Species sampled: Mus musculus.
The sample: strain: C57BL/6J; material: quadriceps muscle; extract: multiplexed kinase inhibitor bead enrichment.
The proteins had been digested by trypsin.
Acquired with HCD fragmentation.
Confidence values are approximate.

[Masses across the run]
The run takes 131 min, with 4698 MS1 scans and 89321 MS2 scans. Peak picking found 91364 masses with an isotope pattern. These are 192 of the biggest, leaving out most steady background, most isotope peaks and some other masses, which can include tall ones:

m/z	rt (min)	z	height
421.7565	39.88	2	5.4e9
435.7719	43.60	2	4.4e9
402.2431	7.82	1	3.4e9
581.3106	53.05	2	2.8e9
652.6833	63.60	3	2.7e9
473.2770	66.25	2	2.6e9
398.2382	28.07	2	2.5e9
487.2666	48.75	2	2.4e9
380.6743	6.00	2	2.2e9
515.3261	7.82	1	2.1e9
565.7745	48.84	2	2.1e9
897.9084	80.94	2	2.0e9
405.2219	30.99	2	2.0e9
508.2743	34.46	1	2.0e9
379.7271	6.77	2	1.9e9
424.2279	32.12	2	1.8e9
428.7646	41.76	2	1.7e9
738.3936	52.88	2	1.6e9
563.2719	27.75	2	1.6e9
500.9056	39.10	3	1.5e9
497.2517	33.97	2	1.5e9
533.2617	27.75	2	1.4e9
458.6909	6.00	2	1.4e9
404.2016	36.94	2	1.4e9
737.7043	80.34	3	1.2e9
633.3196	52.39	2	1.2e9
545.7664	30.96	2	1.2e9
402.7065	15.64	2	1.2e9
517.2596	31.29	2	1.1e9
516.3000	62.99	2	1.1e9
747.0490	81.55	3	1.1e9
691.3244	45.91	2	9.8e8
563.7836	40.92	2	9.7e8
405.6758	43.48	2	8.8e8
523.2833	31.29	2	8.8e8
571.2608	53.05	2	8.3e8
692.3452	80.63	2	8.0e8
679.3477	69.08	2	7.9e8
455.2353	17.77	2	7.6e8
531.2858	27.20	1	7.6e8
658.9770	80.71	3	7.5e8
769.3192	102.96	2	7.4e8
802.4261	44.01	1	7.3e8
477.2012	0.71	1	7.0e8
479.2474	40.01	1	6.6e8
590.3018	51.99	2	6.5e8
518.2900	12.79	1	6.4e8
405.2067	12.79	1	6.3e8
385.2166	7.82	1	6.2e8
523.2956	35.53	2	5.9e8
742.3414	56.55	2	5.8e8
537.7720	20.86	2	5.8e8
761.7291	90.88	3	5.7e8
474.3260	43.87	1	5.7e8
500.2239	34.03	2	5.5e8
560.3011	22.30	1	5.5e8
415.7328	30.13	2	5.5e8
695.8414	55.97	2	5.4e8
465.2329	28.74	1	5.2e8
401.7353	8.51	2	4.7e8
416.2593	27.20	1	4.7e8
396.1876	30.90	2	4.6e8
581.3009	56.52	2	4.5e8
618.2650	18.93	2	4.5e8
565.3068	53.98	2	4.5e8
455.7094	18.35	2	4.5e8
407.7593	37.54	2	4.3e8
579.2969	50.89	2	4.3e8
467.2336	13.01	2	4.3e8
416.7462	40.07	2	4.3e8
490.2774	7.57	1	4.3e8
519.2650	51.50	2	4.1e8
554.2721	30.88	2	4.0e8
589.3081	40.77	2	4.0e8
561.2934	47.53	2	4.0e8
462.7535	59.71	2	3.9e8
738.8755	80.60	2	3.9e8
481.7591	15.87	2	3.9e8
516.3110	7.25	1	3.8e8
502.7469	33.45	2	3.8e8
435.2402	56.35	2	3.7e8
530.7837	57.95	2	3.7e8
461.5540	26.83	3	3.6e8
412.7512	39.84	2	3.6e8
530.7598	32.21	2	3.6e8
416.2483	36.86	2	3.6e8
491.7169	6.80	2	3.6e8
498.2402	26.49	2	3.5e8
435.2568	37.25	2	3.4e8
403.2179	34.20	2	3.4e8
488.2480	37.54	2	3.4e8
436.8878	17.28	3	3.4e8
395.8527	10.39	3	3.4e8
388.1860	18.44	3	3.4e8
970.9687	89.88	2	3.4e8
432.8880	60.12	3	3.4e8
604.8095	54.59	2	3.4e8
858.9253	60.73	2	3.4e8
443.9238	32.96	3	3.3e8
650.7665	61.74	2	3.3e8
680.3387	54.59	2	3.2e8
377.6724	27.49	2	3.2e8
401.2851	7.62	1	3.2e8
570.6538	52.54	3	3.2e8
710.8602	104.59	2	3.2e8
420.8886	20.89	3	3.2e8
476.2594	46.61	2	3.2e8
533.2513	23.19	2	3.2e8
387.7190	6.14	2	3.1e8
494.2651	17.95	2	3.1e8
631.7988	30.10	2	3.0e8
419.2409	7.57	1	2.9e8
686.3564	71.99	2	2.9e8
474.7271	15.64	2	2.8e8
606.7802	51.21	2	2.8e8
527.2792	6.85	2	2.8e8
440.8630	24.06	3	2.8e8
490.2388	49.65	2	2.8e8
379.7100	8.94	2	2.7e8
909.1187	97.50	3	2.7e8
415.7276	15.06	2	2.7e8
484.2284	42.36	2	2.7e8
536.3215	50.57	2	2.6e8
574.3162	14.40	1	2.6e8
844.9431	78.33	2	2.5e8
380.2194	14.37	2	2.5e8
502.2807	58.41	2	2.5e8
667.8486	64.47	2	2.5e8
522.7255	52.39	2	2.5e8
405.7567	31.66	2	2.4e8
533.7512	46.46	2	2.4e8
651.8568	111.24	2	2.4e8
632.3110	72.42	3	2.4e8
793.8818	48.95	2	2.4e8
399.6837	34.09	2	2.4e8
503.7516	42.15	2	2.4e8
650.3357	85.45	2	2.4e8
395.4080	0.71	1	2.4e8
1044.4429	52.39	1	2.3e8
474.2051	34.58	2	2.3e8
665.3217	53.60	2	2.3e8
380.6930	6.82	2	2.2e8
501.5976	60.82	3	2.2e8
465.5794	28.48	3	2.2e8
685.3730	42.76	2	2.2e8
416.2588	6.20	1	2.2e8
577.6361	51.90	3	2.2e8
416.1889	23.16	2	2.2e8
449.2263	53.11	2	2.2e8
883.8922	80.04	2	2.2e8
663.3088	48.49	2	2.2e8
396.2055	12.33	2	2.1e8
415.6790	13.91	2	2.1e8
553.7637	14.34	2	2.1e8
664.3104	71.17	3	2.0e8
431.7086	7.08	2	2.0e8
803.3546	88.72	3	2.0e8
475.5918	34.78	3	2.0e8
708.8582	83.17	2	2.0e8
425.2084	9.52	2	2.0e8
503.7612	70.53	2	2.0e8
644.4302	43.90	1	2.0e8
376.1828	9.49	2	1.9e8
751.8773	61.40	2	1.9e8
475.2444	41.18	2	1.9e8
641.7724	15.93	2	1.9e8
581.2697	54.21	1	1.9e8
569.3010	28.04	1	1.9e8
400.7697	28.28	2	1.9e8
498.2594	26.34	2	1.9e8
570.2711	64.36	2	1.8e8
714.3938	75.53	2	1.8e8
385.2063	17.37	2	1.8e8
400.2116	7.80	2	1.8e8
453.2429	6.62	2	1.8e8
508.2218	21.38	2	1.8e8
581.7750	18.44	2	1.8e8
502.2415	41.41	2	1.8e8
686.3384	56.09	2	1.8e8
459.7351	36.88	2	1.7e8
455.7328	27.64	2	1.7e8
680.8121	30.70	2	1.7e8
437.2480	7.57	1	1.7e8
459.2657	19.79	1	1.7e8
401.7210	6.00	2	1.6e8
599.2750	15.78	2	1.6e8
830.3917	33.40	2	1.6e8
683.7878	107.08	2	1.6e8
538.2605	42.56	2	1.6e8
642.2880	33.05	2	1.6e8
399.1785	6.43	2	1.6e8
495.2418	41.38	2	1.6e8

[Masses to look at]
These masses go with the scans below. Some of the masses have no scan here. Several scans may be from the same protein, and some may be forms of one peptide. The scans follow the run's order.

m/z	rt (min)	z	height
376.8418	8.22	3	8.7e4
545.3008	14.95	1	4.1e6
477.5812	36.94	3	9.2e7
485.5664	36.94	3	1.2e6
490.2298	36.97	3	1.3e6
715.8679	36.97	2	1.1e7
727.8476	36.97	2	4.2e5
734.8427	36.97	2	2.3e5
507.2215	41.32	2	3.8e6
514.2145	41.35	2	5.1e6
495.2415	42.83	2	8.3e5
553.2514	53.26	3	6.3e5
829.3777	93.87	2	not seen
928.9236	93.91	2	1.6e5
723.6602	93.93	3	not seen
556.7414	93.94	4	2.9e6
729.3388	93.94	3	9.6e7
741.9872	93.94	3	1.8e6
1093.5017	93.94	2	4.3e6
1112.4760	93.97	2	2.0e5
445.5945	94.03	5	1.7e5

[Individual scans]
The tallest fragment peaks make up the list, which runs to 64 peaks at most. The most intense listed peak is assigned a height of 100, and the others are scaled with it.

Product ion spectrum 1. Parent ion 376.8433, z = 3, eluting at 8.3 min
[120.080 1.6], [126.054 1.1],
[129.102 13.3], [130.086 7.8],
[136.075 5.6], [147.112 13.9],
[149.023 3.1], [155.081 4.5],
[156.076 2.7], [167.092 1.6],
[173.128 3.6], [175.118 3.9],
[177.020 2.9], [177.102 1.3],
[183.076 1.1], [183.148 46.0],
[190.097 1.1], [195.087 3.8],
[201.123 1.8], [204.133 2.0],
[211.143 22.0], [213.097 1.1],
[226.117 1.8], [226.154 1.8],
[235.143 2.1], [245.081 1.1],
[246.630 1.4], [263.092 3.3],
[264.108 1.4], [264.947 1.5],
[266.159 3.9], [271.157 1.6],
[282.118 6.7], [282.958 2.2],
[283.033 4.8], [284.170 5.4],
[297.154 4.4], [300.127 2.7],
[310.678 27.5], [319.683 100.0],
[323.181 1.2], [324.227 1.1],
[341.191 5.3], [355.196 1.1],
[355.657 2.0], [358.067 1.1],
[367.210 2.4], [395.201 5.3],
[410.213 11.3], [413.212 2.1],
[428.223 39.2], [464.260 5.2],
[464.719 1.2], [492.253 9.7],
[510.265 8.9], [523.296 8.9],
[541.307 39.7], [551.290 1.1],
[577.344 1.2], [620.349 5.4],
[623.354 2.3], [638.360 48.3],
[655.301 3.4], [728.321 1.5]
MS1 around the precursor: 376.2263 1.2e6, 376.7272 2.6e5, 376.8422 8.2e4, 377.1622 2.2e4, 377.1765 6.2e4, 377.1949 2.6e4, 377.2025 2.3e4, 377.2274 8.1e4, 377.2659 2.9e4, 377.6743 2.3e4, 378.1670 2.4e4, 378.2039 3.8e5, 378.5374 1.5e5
Identified fragments: y1 +K = 147.112, y2 +G = 204.133, y3^2+ +E = 167.092, y6 +EHE = 728.321, y8^2+ +SL = 464.719, y1-H2O = 129.102, y1-NH3 = 130.086, y6-H2O^2+ = 355.657, b2-H2O = 183.076
Peptide call: EASLEHEEGK [weak]

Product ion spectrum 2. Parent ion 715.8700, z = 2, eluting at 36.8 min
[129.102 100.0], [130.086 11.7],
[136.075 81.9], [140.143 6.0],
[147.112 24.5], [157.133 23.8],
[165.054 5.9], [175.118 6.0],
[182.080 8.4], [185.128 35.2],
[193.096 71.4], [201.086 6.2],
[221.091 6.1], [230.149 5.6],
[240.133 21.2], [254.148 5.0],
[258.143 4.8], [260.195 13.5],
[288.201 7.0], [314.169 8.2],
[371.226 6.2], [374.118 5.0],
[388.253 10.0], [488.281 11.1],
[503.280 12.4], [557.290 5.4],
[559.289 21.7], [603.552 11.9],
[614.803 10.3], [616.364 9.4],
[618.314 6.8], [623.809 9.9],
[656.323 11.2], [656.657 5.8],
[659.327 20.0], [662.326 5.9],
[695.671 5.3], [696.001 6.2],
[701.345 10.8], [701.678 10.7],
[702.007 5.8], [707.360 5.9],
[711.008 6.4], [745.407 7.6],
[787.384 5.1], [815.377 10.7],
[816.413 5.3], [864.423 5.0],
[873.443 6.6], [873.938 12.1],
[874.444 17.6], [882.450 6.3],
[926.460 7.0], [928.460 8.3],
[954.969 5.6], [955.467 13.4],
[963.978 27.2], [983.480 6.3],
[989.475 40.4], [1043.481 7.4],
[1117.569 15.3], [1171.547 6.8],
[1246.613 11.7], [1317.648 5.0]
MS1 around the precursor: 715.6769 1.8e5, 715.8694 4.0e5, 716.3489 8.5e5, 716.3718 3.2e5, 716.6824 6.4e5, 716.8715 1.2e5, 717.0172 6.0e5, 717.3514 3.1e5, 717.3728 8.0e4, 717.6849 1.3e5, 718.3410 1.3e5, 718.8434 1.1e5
Identified fragments: y1 +K = 147.112, y2 +L = 260.195, y3 +Q = 388.253, y4 +D = 503.280, y5 +I = 616.364, y6 +E = 745.407, y7 +E = 874.444, y8 +D = 989.475, y9 +K = 1117.569, y9^2+ = 559.289, y10 +E = 1246.613, y10^2+ = 623.809, y11 +A = 1317.648, y11^2+ = 659.327, b2 +IA = 185.128, b3 +E = 314.169, b5 +KD = 557.290, b7 +EE = 815.377, b8 +I = 928.460, b9 +D = 1043.481, b10 +Q = 1171.547, y1-H2O = 129.102, y1-NH3 = 130.086, y3-NH3 = 371.226, y10-H2O^2+ = 614.803, a2 = 157.133, a7 = 787.384, precursor-NH3^2+ = 707.360, int(AE) = 201.086, int(EK-CO) = 230.149, int(EK-H2O) = 240.133, int(EK) = 258.143, int(DEE) = 374.118
Peptide call: IAEKDEEIDQLK [very strong]

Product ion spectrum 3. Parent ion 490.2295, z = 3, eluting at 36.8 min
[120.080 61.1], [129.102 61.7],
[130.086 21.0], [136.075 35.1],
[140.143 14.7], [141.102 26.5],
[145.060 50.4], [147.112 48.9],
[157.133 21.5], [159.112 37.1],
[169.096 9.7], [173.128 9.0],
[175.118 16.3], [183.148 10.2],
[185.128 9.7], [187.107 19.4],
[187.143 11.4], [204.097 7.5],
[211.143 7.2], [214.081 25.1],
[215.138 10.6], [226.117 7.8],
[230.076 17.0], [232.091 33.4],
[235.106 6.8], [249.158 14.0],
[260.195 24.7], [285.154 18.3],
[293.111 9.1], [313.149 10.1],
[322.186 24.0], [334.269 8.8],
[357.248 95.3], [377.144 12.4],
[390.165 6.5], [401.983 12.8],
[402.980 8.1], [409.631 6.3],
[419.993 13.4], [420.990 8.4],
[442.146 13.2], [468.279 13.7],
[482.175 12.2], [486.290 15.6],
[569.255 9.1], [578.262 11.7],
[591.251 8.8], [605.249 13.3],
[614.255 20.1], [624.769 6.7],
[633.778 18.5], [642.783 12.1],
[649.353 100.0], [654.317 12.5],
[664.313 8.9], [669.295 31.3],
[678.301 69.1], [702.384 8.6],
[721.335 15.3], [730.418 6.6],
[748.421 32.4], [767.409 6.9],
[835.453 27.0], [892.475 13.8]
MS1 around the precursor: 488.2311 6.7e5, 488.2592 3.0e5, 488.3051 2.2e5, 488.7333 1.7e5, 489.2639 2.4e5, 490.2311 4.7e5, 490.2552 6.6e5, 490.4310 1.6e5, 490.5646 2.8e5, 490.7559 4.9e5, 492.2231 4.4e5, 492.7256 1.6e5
Against scan 2, the neutral mass is about 37.94 Da heavier. Shared peaks include scan 2's b2, y1 and y2. Shifted by that mass, divided by the ion's charge: scan 2's y5 to 654.317, y9^2+ to 578.262, y10^2+ to 642.783, y11^2+ to 678.301.
Identified fragments: y1 +K = 147.112, y2 +L = 260.195, y5 +ID(ca)Q = 654.317, y9^2+ = 578.262, y10^2+ +E = 642.783, y11^2+ +A = 678.301, b2 +IA = 185.128, b10^2+ = 605.249, y1-H2O = 129.102, y1-NH3 = 130.086, y9-H2O^2+ = 569.255, y10-H2O^2+ = 633.778, y11-H2O^2+ = 669.295, a2 = 157.133
Peptide call: IAEKDEEIDQLK, carrying a calcium ion in place of two protons (+37.947 Da) at an undetermined site [strong]

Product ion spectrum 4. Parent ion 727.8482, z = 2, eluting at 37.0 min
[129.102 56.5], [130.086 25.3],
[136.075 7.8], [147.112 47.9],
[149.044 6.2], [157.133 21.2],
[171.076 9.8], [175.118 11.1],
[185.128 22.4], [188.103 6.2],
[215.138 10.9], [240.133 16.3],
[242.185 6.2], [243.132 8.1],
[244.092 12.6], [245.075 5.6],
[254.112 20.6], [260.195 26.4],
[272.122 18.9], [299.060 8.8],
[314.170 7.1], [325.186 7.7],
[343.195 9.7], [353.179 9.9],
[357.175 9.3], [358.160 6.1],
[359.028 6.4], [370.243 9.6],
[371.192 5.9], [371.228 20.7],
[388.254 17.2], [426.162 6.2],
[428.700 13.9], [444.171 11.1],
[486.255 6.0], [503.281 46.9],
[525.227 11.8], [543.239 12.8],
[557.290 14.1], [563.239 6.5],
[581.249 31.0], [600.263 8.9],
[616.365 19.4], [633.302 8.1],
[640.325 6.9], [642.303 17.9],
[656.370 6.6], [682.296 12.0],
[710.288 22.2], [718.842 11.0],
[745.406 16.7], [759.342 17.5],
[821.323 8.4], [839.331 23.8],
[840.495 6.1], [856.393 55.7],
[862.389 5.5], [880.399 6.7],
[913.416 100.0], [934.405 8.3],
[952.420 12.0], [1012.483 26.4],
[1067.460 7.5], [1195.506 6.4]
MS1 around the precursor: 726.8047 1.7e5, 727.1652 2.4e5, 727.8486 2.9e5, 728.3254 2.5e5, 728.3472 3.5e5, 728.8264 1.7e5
Compared with scan 2, this peptide measures about 23.96 Da heavier. The peaks in common include that scan's b3, b5, y1, y2, y3, y4, y5 and y6. Shifted by that mass: that scan's b7 to 839.331, b8 to 952.420, b10 to 1195.506.
Identified fragments: y1 +K = 147.112, y2 +L = 260.195, y3 +Q = 388.254, y4 +D = 503.281, y5 +I = 616.365, y6 +E = 745.406, b2 +IA = 185.128, b3 +E = 314.170, b5 +KD = 557.290, b6 +E(al) = 710.288, b7 +E = 839.331, b8 +I = 952.420, b10 +DQ = 1195.506, y1-H2O = 129.102, y1-NH3 = 130.086, y2-H2O = 242.185, y3-H2O = 370.243, y3-NH3 = 371.228, y4-NH3 = 486.255, y7-H2O = 880.399, b7-H2O = 821.323, b8-H2O = 934.405, b9-H2O^2+ = 525.227, a2 = 157.133, a6 = 682.296, precursor-H2O^2+ = 718.842, int(IDQ) = 357.175, int(EID) = 358.160
Peptide call: IAEKDEEIDQLK with an aluminium ion in place of three protons (+23.958 Da); the site is not settled [strong]

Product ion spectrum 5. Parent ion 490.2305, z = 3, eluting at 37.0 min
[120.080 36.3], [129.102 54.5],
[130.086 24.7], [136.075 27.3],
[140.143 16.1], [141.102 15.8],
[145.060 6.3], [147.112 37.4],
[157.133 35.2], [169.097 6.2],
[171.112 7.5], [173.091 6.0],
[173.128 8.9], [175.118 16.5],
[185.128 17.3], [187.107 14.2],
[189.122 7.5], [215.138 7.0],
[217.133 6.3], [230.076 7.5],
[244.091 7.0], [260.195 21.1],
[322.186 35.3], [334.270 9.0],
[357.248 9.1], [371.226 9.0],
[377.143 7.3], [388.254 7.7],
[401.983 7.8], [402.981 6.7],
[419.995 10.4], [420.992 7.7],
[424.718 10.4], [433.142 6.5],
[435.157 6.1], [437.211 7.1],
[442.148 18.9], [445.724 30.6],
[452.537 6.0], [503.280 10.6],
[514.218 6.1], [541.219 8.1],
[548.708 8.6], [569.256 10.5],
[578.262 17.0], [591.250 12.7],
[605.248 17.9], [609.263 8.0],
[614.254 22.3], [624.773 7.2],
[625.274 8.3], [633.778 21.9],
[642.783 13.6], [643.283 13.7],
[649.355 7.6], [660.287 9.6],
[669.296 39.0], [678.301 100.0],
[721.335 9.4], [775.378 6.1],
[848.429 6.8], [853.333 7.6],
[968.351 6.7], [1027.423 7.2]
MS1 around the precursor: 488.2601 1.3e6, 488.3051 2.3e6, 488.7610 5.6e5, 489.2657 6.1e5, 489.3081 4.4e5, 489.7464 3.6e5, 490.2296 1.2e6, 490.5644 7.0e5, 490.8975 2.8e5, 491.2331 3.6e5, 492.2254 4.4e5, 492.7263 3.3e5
Same precursor as scan 3 and at about the same time. A modification may sit on another residue here, which would move the fragments between the two sites. Recurring here: scan 3's b2, b10^2+, y1, y2, y9^2+, y10^2+ and y11^2+.
Identified fragments: y1 +K = 147.112, y2 +L = 260.195, y3 +Q = 388.254, y4 +D = 503.280, y8 = 1027.423, y8^2+ = 514.218, y9^2+ +K = 578.262, y10^2+ +E = 642.783, y11^2+ +A = 678.301, y11^3+ = 452.537, b2 +IA = 185.128, b9^2+ = 541.219, b10^2+ +Q = 605.248, y1-H2O = 129.102, y1-NH3 = 130.086, y3-NH3 = 371.226, y9-H2O^2+ = 569.256, y10-H2O^2+ = 633.778, y11-H2O^2+ = 669.296, a2 = 157.133, int(DQ) = 244.091, y10^2+ M+1 = 643.283
Peptide call: IAEKDEEIDQLK, carrying a calcium ion in place of two protons (+37.947 Da) at an undetermined site [strong]

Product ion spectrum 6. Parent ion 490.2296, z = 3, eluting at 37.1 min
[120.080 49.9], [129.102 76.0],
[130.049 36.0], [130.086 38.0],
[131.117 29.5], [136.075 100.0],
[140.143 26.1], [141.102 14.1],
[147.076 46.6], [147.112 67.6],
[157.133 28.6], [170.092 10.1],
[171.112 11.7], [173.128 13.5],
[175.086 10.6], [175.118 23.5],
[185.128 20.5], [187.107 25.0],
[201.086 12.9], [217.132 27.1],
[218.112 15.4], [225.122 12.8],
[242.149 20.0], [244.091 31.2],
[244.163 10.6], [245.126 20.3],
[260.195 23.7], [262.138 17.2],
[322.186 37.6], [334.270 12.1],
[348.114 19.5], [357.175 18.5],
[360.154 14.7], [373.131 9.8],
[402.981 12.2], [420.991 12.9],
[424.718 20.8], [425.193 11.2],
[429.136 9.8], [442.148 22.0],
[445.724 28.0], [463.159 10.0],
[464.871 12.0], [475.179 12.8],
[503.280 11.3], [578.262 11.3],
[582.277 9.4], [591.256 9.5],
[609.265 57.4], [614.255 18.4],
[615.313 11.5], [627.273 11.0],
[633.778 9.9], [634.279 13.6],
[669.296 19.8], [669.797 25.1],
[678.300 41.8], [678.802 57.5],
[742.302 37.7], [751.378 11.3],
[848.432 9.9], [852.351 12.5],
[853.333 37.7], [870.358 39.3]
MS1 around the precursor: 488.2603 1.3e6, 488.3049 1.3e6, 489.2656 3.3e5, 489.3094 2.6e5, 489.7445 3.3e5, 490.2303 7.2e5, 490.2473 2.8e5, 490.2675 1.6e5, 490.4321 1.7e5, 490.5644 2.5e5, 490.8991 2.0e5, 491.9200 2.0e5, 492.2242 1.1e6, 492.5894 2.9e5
The same precursor as scan 3 and at about the same time. A modification may sit on another residue here, which would move the fragments between the two sites. Shared peaks include that scan's b2, y1, y2, y9^2+ and y11^2+.
Identified fragments: y1 +K = 147.112, y2 +L = 260.195, y4 +DQ = 503.280, y9^2+ = 578.262, y11^2+ +AE = 678.300, b2 +IA = 185.128, y1-H2O = 129.102, y1-NH3 = 130.086, y10-H2O^2+ = 633.778, y11-H2O^2+ = 669.296, a2 = 157.133, int(IDQ) = 357.175, y10-H2O^2+ M+1 = 634.279, y11-H2O^2+ M+1 = 669.797, y11^2+ M+1 = 678.802
Peptide call: IAEKDEEIDQLK + a calcium ion in place of two protons (+37.947 Da) (site open) [strong]

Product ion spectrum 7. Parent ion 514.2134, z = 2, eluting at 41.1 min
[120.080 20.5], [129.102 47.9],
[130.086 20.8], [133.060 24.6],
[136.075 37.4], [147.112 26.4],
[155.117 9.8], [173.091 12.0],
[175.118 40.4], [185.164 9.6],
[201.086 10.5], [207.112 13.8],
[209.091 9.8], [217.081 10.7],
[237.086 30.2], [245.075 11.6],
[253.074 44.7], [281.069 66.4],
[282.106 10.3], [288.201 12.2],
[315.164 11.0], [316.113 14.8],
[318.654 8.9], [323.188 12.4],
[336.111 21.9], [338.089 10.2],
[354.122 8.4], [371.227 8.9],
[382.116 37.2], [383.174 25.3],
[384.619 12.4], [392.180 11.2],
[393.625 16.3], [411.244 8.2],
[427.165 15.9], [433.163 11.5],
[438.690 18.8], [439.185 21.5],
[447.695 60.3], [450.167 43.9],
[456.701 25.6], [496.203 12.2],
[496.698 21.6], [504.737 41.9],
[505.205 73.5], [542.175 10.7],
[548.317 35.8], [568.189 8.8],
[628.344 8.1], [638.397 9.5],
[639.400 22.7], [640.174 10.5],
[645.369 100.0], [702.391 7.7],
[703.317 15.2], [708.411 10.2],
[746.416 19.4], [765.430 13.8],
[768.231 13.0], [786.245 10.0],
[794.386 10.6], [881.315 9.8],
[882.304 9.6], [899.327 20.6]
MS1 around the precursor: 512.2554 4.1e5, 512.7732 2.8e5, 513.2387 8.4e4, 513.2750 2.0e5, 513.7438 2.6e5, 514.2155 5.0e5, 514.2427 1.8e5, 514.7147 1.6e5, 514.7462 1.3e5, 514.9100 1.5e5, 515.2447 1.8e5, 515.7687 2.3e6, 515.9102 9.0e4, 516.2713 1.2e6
Against scan 2, the neutral mass is about 403.31 Da lighter. The peaks in common include that scan's y1. Shifted by that mass: that scan's b9 to 640.174 (b5 here), b10 to 768.231 (b6 here).
Identified fragments: y1 +K = 147.112, y6^2+ = 392.180, y7^2+ +E = 456.701, b2 +DE = 245.075, b5 +EID(ca) = 640.174, b6 +Q = 768.231, b7 +L = 881.315, y1-H2O = 129.102, y1-NH3 = 130.086, y3-NH3 = 371.227, y5-H2O^2+ = 318.654, y6-H2O^2+ = 383.174, y7-H2O^2+ = 447.695, a2 = 217.081, precursor-H2O^2+ = 505.205
Peptide call: DEEIDQLK, carrying a calcium ion in place of two protons (+37.947 Da) at an undetermined site [strong]

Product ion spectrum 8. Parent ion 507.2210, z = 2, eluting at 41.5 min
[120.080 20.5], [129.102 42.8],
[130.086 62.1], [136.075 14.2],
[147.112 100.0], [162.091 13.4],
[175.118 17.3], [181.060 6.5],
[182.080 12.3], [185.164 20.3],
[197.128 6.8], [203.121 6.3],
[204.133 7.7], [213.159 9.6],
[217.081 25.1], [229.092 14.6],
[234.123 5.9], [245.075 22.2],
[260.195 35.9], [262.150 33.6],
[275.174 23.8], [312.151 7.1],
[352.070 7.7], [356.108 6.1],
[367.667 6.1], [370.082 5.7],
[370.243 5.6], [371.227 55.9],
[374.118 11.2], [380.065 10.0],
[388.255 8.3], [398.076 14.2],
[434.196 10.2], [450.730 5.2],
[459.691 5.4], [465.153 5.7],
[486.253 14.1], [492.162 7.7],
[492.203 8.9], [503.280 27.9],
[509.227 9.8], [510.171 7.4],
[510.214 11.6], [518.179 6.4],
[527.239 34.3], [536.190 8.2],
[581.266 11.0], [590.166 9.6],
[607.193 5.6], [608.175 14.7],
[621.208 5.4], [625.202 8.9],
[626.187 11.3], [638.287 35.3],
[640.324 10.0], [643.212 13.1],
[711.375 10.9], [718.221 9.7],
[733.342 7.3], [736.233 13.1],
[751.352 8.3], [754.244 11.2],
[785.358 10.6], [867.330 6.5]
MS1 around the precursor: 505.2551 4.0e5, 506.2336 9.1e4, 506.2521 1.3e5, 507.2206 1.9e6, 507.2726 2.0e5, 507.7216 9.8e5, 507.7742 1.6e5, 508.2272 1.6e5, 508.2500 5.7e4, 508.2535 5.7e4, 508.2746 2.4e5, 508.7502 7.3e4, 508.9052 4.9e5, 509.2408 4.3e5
Relative to scan 4, this peptide measures about 441.25 Da lighter. The peaks in common include that scan's y1, y2, y3 and y4. Moved by the same mass: scan 4's b7 to 398.076 (b3 here), b10 to 754.244 (b6 here).
Identified fragments: y1 +K = 147.112, y2 +L = 260.195, y3 +Q = 388.255, y4 +D = 503.280, b2 +DE = 245.075, b3 +E(al) = 398.076, b5 +ID = 626.187, b6 +Q = 754.244, b7 +L = 867.330, y1-H2O = 129.102, y1-NH3 = 130.086, y3-H2O = 370.243, y3-NH3 = 371.227, y4-NH3 = 486.253, y6-H2O = 751.352, b3-H2O = 380.065, b5-H2O = 608.175, b6-H2O = 736.233, a2 = 217.081, a3 = 370.082
Peptide call: DEEIDQLK with an aluminium ion in place of three protons (+23.958 Da) (unlocalised) [strong]

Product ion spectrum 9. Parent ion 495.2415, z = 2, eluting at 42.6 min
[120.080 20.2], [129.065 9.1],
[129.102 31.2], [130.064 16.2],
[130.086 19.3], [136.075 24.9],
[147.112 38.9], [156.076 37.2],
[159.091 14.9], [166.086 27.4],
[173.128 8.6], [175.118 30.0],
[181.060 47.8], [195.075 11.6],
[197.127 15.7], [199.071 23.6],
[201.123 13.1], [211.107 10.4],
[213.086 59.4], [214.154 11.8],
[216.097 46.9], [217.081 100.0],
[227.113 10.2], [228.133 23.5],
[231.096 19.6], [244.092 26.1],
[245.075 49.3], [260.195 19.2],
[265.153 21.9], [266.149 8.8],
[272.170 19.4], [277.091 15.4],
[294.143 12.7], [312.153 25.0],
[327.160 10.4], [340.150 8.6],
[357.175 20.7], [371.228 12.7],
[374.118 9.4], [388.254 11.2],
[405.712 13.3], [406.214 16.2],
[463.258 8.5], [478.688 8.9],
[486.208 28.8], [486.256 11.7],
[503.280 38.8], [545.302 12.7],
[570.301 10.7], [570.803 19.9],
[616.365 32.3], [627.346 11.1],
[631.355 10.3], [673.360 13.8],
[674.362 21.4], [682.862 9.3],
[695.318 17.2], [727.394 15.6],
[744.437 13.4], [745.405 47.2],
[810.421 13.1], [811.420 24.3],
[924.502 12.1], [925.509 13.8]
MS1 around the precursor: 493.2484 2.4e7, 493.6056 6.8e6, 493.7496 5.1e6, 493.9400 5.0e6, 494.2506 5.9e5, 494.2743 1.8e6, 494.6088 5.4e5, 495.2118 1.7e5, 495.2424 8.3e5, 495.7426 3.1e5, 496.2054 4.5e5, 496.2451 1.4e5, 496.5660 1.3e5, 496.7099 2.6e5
Compared with scan 8, this peptide measures about 23.96 Da lighter. Shared peaks include that scan's b2, y1, y2, y3 and y4. Shifted by that mass: that scan's b3 to 374.118.
Identified fragments: y1 +K = 147.112, y2 +L = 260.195, y3 +Q = 388.254, y4 +D = 503.280, y5 +I = 616.365, y6 +E = 745.405, b2 +DE = 245.075, b3 +E = 374.118, y1-H2O = 129.102, y1-NH3 = 130.086, y3-NH3 = 371.228, y4-NH3 = 486.256, y6-H2O = 727.394, a2 = 217.081, int(IDQ) = 357.175
Peptide call: DEEIDQLK [very strong]

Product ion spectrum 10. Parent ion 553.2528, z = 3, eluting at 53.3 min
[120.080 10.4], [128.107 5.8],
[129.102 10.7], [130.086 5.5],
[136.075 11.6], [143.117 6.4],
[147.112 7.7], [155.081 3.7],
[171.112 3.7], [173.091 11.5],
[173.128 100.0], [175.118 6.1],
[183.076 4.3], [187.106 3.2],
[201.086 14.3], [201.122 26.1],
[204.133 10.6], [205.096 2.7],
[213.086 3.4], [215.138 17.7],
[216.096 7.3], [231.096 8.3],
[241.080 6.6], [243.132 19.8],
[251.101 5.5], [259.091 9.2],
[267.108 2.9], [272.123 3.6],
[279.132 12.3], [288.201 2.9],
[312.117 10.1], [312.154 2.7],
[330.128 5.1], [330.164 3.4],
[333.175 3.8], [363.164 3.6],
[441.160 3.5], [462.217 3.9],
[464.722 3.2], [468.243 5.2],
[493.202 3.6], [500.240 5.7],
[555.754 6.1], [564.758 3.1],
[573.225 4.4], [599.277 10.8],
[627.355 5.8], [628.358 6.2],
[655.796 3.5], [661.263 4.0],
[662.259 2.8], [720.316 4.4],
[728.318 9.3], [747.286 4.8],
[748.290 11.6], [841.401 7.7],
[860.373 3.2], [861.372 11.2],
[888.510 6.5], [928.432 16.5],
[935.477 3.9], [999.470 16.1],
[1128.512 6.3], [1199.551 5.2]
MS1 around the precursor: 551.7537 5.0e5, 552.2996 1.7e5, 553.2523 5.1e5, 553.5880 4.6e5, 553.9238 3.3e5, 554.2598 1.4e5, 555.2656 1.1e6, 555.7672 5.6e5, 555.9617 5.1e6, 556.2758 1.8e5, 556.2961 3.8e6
Identified fragments: y1 +K = 147.112, y2 +G = 204.133, y3 +E = 333.175, y4 +E = 462.217, y5 +H = 599.277, y6 +E = 728.318, y7 +L = 841.401, y8 +S = 928.432, y8^2+ = 464.722, y9 +A = 999.470, y9^2+ = 500.240, y10 +E = 1128.512, y10^2+ = 564.758, y11 +A = 1199.551, b2 +SL = 201.122, b3 +E = 330.164, y1-H2O = 129.102, y1-NH3 = 130.086, y2-NH3 = 187.106, y10-H2O^2+ = 555.754, y12-H2O^2+ = 655.796, y13-H2O^2+ = 720.316, b3-H2O = 312.154, a2 = 173.128, int(EA-CO) = 173.091, int(EA-H2O) = 183.076, int(EA) = 201.086, int(LE-CO) = 215.138, int(EE-CO) = 231.096, int(EE-H2O) = 241.080, int(LE) = 243.132, int(EE) = 259.091, int(EH) = 267.108, int(AEA) = 272.123, int(EEA-H2O) = 312.117, int(EEA) = 330.128
Peptide call: SLEEAEASLEHEEGK [very strong]

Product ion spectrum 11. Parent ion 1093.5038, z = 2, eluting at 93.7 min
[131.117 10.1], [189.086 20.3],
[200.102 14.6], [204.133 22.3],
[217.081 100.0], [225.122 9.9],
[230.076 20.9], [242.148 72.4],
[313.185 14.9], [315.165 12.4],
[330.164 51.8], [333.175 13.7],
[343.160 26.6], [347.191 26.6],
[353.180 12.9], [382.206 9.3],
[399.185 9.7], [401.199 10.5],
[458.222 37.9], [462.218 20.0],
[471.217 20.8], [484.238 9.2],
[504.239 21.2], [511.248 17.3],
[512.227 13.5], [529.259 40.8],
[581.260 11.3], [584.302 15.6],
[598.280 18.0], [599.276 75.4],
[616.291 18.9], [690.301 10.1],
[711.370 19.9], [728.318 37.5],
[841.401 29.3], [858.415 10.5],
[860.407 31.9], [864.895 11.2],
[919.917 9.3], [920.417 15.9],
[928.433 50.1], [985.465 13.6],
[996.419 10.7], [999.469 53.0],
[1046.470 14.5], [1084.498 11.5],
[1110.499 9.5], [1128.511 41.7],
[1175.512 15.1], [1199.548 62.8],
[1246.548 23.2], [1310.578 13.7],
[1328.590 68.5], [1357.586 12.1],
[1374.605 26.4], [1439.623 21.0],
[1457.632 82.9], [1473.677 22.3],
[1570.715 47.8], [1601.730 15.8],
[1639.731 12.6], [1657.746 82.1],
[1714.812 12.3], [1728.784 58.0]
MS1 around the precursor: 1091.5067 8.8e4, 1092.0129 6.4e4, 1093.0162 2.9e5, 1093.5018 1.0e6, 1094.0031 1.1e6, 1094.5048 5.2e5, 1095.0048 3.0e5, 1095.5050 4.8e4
Against scan 10, this peptide measures about 528.26 Da heavier. Recurring here: that scan's y4, y5, y6, y7, y8, y9, y10 and y11. Moved by the same mass: that scan's b3 to 858.415 (b8 here).
Identified fragments: y2 +GK = 204.133, y3 +E = 333.175, y4 +E = 462.218, y5 +H = 599.276, y6 +E = 728.318, y7 +L = 841.401, y8 +S = 928.433, y9 +A = 999.469, y10 +E = 1128.511, y11 +A = 1199.548, y12 +E = 1328.590, y13 +E = 1457.632, y14 +L = 1570.715, y15 +S = 1657.746, y16 +A = 1728.784, y16^2+ = 864.895, y18^2+ +LQ = 985.465, b2 +SE = 217.081, b3 +L = 330.164, b4 +Q = 458.222, b5 +A = 529.259, b6 +S = 616.291, b8 +LE = 858.415, y3-H2O = 315.165, y5-H2O = 581.260, y10-H2O = 1110.499, y12-H2O = 1310.578, y13-H2O = 1439.623, y15-H2O = 1639.731, y17-H2O^2+ = 919.917, y17-NH3^2+ = 920.417, b5-H2O = 511.248, b5-NH3 = 512.227, b6-H2O = 598.280, b7-H2O = 711.370, a2 = 189.086, precursor-H2O^2+ = 1084.498, int(QA) = 200.102, int(LQ) = 242.148, int(LQA) = 313.185, int(ASLE) = 401.199
Peptide call: SELQASLEEAEASLEHEEGK [very strong]
Probable second peptide in the scan: NDLQLQVQAEADGLADAEER/2 at m/z 1093.02, with b2 = 230.076, b3 = 343.160, b4 = 471.217, y4 = 504.239, b5 = 584.302, y6 = 690.301, y8 = 860.407, y10 = 1046.470, y11 = 1175.512, y12 = 1246.548, y13 = 1374.605, y14 = 1473.677, y15 = 1601.730, y16 = 1714.812

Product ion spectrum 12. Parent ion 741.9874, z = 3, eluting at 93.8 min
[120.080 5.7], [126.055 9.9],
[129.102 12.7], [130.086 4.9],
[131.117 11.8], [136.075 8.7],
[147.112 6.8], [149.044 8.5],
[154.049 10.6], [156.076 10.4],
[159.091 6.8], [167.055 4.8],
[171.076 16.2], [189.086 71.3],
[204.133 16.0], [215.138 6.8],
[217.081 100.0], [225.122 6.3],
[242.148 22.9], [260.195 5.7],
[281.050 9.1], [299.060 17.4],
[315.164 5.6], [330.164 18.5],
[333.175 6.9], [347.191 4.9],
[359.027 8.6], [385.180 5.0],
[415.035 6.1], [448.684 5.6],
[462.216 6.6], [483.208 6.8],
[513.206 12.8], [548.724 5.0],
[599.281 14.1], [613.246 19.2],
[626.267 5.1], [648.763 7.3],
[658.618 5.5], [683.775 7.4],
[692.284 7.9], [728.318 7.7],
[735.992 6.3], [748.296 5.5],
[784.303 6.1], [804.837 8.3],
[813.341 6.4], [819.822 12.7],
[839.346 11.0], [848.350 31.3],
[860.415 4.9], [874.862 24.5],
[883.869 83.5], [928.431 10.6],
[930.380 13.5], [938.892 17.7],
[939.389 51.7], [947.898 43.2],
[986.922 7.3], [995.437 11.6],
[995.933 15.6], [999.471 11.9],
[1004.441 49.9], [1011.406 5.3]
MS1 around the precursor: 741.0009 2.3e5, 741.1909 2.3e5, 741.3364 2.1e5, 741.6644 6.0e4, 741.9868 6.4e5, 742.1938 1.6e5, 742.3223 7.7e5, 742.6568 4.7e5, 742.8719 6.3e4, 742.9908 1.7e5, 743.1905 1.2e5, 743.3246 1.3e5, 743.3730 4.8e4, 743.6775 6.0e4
Relative to scan 11, the neutral mass is about 37.95 Da heavier. Recurring here: scan 11's b3, y2, y3, y4, y5, y6, y8 and y9. Shifted by that mass, divided by the ion's charge: scan 11's y16^2+ to 883.869, y18^2+ to 1004.441.
Identified fragments: y1 +K = 147.112, y2 +G = 204.133, y3 +E = 333.175, y4 +E = 462.216, y5 +H = 599.281, y6 +E = 728.318, y8 +SL = 928.431, y9 +A = 999.471, y12^2+ +E(ca)AE = 683.775, y13^2+ +E = 748.296, y14^2+ +L = 804.837, y15^2+ +S = 848.350, y16^2+ +A = 883.869, y17^2+ +Q = 947.898, y18^2+ +L = 1004.441, b2 +SE = 217.081, b3 +L = 330.164, y1-H2O = 129.102, y1-NH3 = 130.086, y3-H2O = 315.164, y15-H2O^2+ = 839.346, y16-H2O^2+ = 874.862, y17-H2O^2+ = 938.892, y17-NH3^2+ = 939.389, y18-H2O^2+ = 995.437, y18-NH3^2+ = 995.933, a2 = 189.086, int(LQ) = 242.148
Peptide call: SELQASLEEAEASLEHEEGK and a calcium ion in place of two protons (+37.947 Da), position not fixed by the fragments [strong]

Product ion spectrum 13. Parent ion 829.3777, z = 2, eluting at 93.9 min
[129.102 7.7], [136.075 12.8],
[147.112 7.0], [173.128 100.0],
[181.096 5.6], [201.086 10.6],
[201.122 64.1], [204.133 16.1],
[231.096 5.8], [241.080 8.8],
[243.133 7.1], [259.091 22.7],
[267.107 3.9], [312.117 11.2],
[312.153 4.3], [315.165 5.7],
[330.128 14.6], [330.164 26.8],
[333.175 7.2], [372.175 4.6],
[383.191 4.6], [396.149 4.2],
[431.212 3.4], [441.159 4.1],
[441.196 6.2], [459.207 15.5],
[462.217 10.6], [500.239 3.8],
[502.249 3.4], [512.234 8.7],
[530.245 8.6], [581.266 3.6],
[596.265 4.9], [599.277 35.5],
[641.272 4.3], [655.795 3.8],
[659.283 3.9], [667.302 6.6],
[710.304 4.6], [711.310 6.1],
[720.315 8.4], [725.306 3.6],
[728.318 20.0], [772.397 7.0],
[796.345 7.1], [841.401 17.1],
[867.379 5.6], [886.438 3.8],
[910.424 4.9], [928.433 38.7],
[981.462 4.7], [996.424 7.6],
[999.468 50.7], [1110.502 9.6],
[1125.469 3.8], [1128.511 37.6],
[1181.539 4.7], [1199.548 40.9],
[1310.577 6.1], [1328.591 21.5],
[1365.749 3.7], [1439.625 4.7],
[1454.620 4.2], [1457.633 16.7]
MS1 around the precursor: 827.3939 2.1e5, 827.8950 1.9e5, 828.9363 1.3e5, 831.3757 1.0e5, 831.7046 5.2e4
The same neutral mass as scan 10, at another charge, but 41 min later. The peaks in common include that scan's y5, y6, y7, y8, y9, y9^2+, y10 and y11.
Identified fragments: y1 +K = 147.112, y2 +G = 204.133, y3 +E = 333.175, y4 +E = 462.217, y5 +H = 599.277, y6 +E = 728.318, y7 +L = 841.401, y8 +S = 928.433, y9 +A = 999.468, y9^2+ = 500.239, y10 +E = 1128.511, y11 +A = 1199.548, y12 +E = 1328.591, y13 +E = 1457.633, b2 +SL = 201.122, b3 +E = 330.164, b4 +E = 459.207, b5 +A = 530.245, b6 +E = 659.283, b13 = 1454.620, y1-H2O = 129.102, y3-H2O = 315.165, y5-H2O = 581.266, y6-H2O = 710.304, y8-H2O = 910.424, y9-H2O = 981.462, y10-H2O = 1110.502, y11-H2O = 1181.539, y12-H2O = 1310.577, y12-H2O^2+ = 655.795, y13-H2O = 1439.625, y13-H2O^2+ = 720.315, b3-H2O = 312.153, b4-H2O = 441.196, b5-H2O = 512.234, b6-H2O = 641.272, a2 = 173.128, a4 = 431.212, a5 = 502.249, int(EA) = 201.086, int(EE-CO) = 231.096, int(EE-H2O) = 241.080, int(LE) = 243.133, int(EE) = 259.091, int(EH) = 267.107, int(EEA-H2O) = 312.117, int(EEA) = 330.128, int(LEE) = 372.175, int(EHE) = 396.149
Peptide call: SLEEAEASLEHEEGK [very strong]

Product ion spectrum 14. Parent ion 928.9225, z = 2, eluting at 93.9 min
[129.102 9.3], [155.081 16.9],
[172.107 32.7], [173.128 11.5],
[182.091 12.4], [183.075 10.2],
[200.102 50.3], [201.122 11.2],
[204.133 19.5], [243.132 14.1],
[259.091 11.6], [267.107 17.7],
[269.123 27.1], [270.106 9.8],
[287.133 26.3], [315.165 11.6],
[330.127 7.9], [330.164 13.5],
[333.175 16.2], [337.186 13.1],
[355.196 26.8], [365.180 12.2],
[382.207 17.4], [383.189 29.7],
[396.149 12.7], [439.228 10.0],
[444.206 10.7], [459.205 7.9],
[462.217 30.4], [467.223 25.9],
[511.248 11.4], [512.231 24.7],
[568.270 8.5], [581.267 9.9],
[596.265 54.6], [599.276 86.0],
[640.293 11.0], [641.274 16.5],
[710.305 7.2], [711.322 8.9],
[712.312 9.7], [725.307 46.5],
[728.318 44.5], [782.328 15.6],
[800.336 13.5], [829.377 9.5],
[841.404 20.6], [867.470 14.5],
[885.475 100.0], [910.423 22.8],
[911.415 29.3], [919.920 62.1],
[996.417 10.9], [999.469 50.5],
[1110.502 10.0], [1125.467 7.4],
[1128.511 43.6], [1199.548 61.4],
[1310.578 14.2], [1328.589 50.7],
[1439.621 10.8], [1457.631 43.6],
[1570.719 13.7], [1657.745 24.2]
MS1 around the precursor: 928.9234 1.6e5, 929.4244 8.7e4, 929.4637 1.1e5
Relative to scan 13, the neutral mass is about 199.09 Da heavier. Shared peaks include scan 13's y5, y6, y7, y9, y10, y11, y12 and y13.
Identified fragments: y2 +GK = 204.133, y3 +E = 333.175, y4 +E = 462.217, y5 +H = 599.276, y6 +E = 728.318, y7 +L = 841.404, y9 +AS = 999.469, y10 +E = 1128.511, y11 +A = 1199.548, y12 +E = 1328.589, y13 +E = 1457.631, y14 +L = 1570.719, y15 +S = 1657.745, y15^2+ = 829.377, b2 +QA = 200.102, b3 +S = 287.133, y1-H2O = 129.102, y3-H2O = 315.165, y4-H2O = 444.206, y5-H2O = 581.267, y6-H2O = 710.305, y8-H2O = 910.423, y10-H2O = 1110.502, y12-H2O = 1310.578, y13-H2O = 1439.621, b2-H2O = 182.091, b2-NH3 = 183.075, b3-H2O = 269.123, b3-NH3 = 270.106, b4-H2O = 382.207, b4-NH3 = 383.189, b5-H2O = 511.248, b5-NH3 = 512.231, b6-H2O = 640.293, b6-NH3 = 641.274, b7-H2O = 711.322, b7-NH3 = 712.312, a2 = 172.107, precursor-H2O^2+ = 919.920, int(SL-CO) = 173.128, int(SL) = 201.122, int(LE) = 243.132, int(EE) = 259.091, int(EH) = 267.107, int(EEA) = 330.127, int(SLE) = 330.164, int(EHE) = 396.149, int(SLEE) = 459.205, int(SLEH) = 467.223
Peptide call: QASLEEAEASLEHEEGK [very strong]

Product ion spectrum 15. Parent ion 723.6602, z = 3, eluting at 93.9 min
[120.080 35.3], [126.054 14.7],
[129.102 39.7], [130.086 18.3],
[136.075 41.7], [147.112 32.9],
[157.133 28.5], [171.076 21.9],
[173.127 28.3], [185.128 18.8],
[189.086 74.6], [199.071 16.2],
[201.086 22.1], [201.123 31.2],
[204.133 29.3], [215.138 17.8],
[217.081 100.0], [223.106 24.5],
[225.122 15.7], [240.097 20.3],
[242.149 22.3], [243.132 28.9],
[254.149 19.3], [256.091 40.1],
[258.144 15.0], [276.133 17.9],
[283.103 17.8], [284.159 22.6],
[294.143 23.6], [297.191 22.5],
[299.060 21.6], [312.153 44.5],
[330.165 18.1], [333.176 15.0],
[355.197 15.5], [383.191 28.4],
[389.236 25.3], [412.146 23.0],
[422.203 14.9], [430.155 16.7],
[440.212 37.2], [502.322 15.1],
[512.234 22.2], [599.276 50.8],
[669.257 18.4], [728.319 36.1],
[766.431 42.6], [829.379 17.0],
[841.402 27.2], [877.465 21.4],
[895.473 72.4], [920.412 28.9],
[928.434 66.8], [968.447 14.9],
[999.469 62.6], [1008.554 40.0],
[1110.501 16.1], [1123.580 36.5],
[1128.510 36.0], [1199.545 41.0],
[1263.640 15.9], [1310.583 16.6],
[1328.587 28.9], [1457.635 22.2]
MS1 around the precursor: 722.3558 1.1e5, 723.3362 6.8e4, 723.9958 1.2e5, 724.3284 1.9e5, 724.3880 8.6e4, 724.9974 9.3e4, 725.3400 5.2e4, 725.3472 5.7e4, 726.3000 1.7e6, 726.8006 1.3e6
Relative to scan 11, the neutral mass is about 17.03 Da lighter. The peaks in common include that scan's y2, y3, y6, y8, y9, y10, y11 and y13. Shifted by that mass: that scan's b5 to 512.234.
Identified fragments: y1 +K = 147.112, y2 +G = 204.133, y3 +E = 333.176, y6 +EHE = 728.319, y8 +SL = 928.434, y9 +A = 999.469, y10 +E = 1128.510, y11 +A = 1199.545, y13 +EE = 1457.635, y15^2+ +SL = 829.379, y17^2+ +Q(-nh3)A = 920.412, b2 +SE = 217.081, b3 +L = 330.165, b5 +Q(-nh3)A = 512.234, b13 = 1328.587, y1-H2O = 129.102, y1-NH3 = 130.086, y10-H2O = 1110.501, y18-NH3^2+ = 968.447, b2-H2O = 199.071, b3-H2O = 312.153, a2 = 189.086, int(SL-CO) = 173.127, int(EA) = 201.086, int(SL) = 201.123, int(EL-CO) = 215.138, int(LQ(-nh3)) = 225.122, int(EL) = 243.132, int(LQ(-nh3)AS) = 383.191
Peptide call: SELQ(-nh3)ASLEEAEASLEHEEGK [moderate]

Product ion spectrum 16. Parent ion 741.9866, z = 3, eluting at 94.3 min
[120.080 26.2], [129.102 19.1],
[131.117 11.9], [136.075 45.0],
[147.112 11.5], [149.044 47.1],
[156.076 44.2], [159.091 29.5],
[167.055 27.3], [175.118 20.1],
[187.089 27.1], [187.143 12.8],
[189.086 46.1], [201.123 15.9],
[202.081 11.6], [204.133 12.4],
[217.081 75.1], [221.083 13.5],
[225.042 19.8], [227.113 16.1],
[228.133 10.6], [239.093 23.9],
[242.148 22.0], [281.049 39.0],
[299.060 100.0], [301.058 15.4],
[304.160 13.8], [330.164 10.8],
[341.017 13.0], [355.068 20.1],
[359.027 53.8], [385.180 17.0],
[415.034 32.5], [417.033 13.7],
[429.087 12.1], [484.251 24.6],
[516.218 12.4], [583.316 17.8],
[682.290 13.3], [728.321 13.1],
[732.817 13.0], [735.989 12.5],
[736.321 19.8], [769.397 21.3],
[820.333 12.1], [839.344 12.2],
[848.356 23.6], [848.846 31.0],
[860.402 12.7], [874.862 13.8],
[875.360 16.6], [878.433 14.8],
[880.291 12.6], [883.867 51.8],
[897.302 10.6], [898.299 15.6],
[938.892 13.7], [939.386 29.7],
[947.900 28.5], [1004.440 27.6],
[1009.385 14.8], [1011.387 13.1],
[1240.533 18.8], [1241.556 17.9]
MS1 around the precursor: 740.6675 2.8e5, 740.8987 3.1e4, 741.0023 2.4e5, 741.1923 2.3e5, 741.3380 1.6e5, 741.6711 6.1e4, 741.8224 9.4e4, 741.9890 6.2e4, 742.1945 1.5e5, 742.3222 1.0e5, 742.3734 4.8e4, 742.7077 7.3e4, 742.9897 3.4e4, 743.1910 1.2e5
Identified fragments: y1 +K = 147.112, y2 +G = 204.133, y6 = 728.321, y15^2+ = 848.356, y16^2+ +A = 883.867, y17^2+ +Q = 947.900, y18^2+ +L = 1004.440, b2 +SE = 217.081, b3 +L = 330.164, y1-H2O = 129.102, y15-H2O^2+ = 839.344, y16-H2O^2+ = 874.862, y16-NH3^2+ = 875.360, y17-H2O^2+ = 938.892, y17-NH3^2+ = 939.386, a2 = 189.086, precursor-H2O^3+ = 735.989, precursor-NH3^3+ = 736.321
Peptide call: SELQASLEEAEASLEHEEGK with a calcium ion in place of two protons (+37.947 Da); the site is not settled [weak]

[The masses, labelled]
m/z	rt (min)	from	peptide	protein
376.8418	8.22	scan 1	EASLEHEEGK (uncertain)	Myh4 (or a close relative), if the peptide is right
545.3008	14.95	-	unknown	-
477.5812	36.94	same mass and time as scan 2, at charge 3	IAEKDEEIDQLK	Myh4 (or a close relative)
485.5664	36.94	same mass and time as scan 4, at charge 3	IAEKDEEIDQLK + an aluminium ion in place of three protons (+23.958 Da) (site open)	Myh4 (or a close relative)
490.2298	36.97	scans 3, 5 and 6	IAEKDEEIDQLK and a calcium ion in place of two protons (+37.947 Da), position not fixed by the fragments	Myh4 (or a close relative)
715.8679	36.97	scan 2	IAEKDEEIDQLK	Myh4 (or a close relative)
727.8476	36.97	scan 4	IAEKDEEIDQLK + an aluminium ion in place of three protons (+23.958 Da) (site open)	Myh4 (or a close relative)
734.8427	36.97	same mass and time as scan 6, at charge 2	IAEKDEEIDQLK with a calcium ion in place of two protons (+37.947 Da) (unlocalised)	Myh4 (or a close relative)
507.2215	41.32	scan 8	DEEIDQLK + an aluminium ion in place of three protons (+23.958 Da) (site open)	Myh4 (or a close relative)
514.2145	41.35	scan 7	DEEIDQLK with a calcium ion in place of two protons (+37.947 Da) (unlocalised)	Myh4 (or a close relative)
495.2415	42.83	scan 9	DEEIDQLK	Myh4 (or a close relative)
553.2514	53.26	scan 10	SLEEAEASLEHEEGK	Myh4
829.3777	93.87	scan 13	SLEEAEASLEHEEGK	Myh4
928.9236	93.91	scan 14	QASLEEAEASLEHEEGK	Myh4
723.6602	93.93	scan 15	SELQ(-nh3)ASLEEAEASLEHEEGK (uncertain)	Myh4, if the peptide is right
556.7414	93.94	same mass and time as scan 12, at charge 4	SELQASLEEAEASLEHEEGK with a calcium ion in place of two protons (+37.947 Da); the site is not settled	Myh4
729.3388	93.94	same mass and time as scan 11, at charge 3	SELQASLEEAEASLEHEEGK	Myh4
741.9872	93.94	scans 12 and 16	SELQASLEEAEASLEHEEGK, carrying a calcium ion in place of two protons (+37.947 Da) at an undetermined site	Myh4
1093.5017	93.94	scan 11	SELQASLEEAEASLEHEEGK	Myh4
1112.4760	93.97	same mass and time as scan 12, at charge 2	SELQASLEEAEASLEHEEGK, carrying a calcium ion in place of two protons (+37.947 Da) at an undetermined site	Myh4
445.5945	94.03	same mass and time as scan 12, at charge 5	SELQASLEEAEASLEHEEGK + a calcium ion in place of two protons (+37.947 Da) (site open)	Myh4

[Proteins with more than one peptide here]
- Scans 2, 3, 4, 5, 6, 7, 8, 9, 10, 11, 12, 13 and 14: 5 peptides of Myosin-4 (Myh4, Q5SX39). These scans cover residues 1542-1561 and 1580-1591 of its 1939 residues. 2 of the peptides could also come from a close relative. Scans 1, 15 and 16 may belong here too.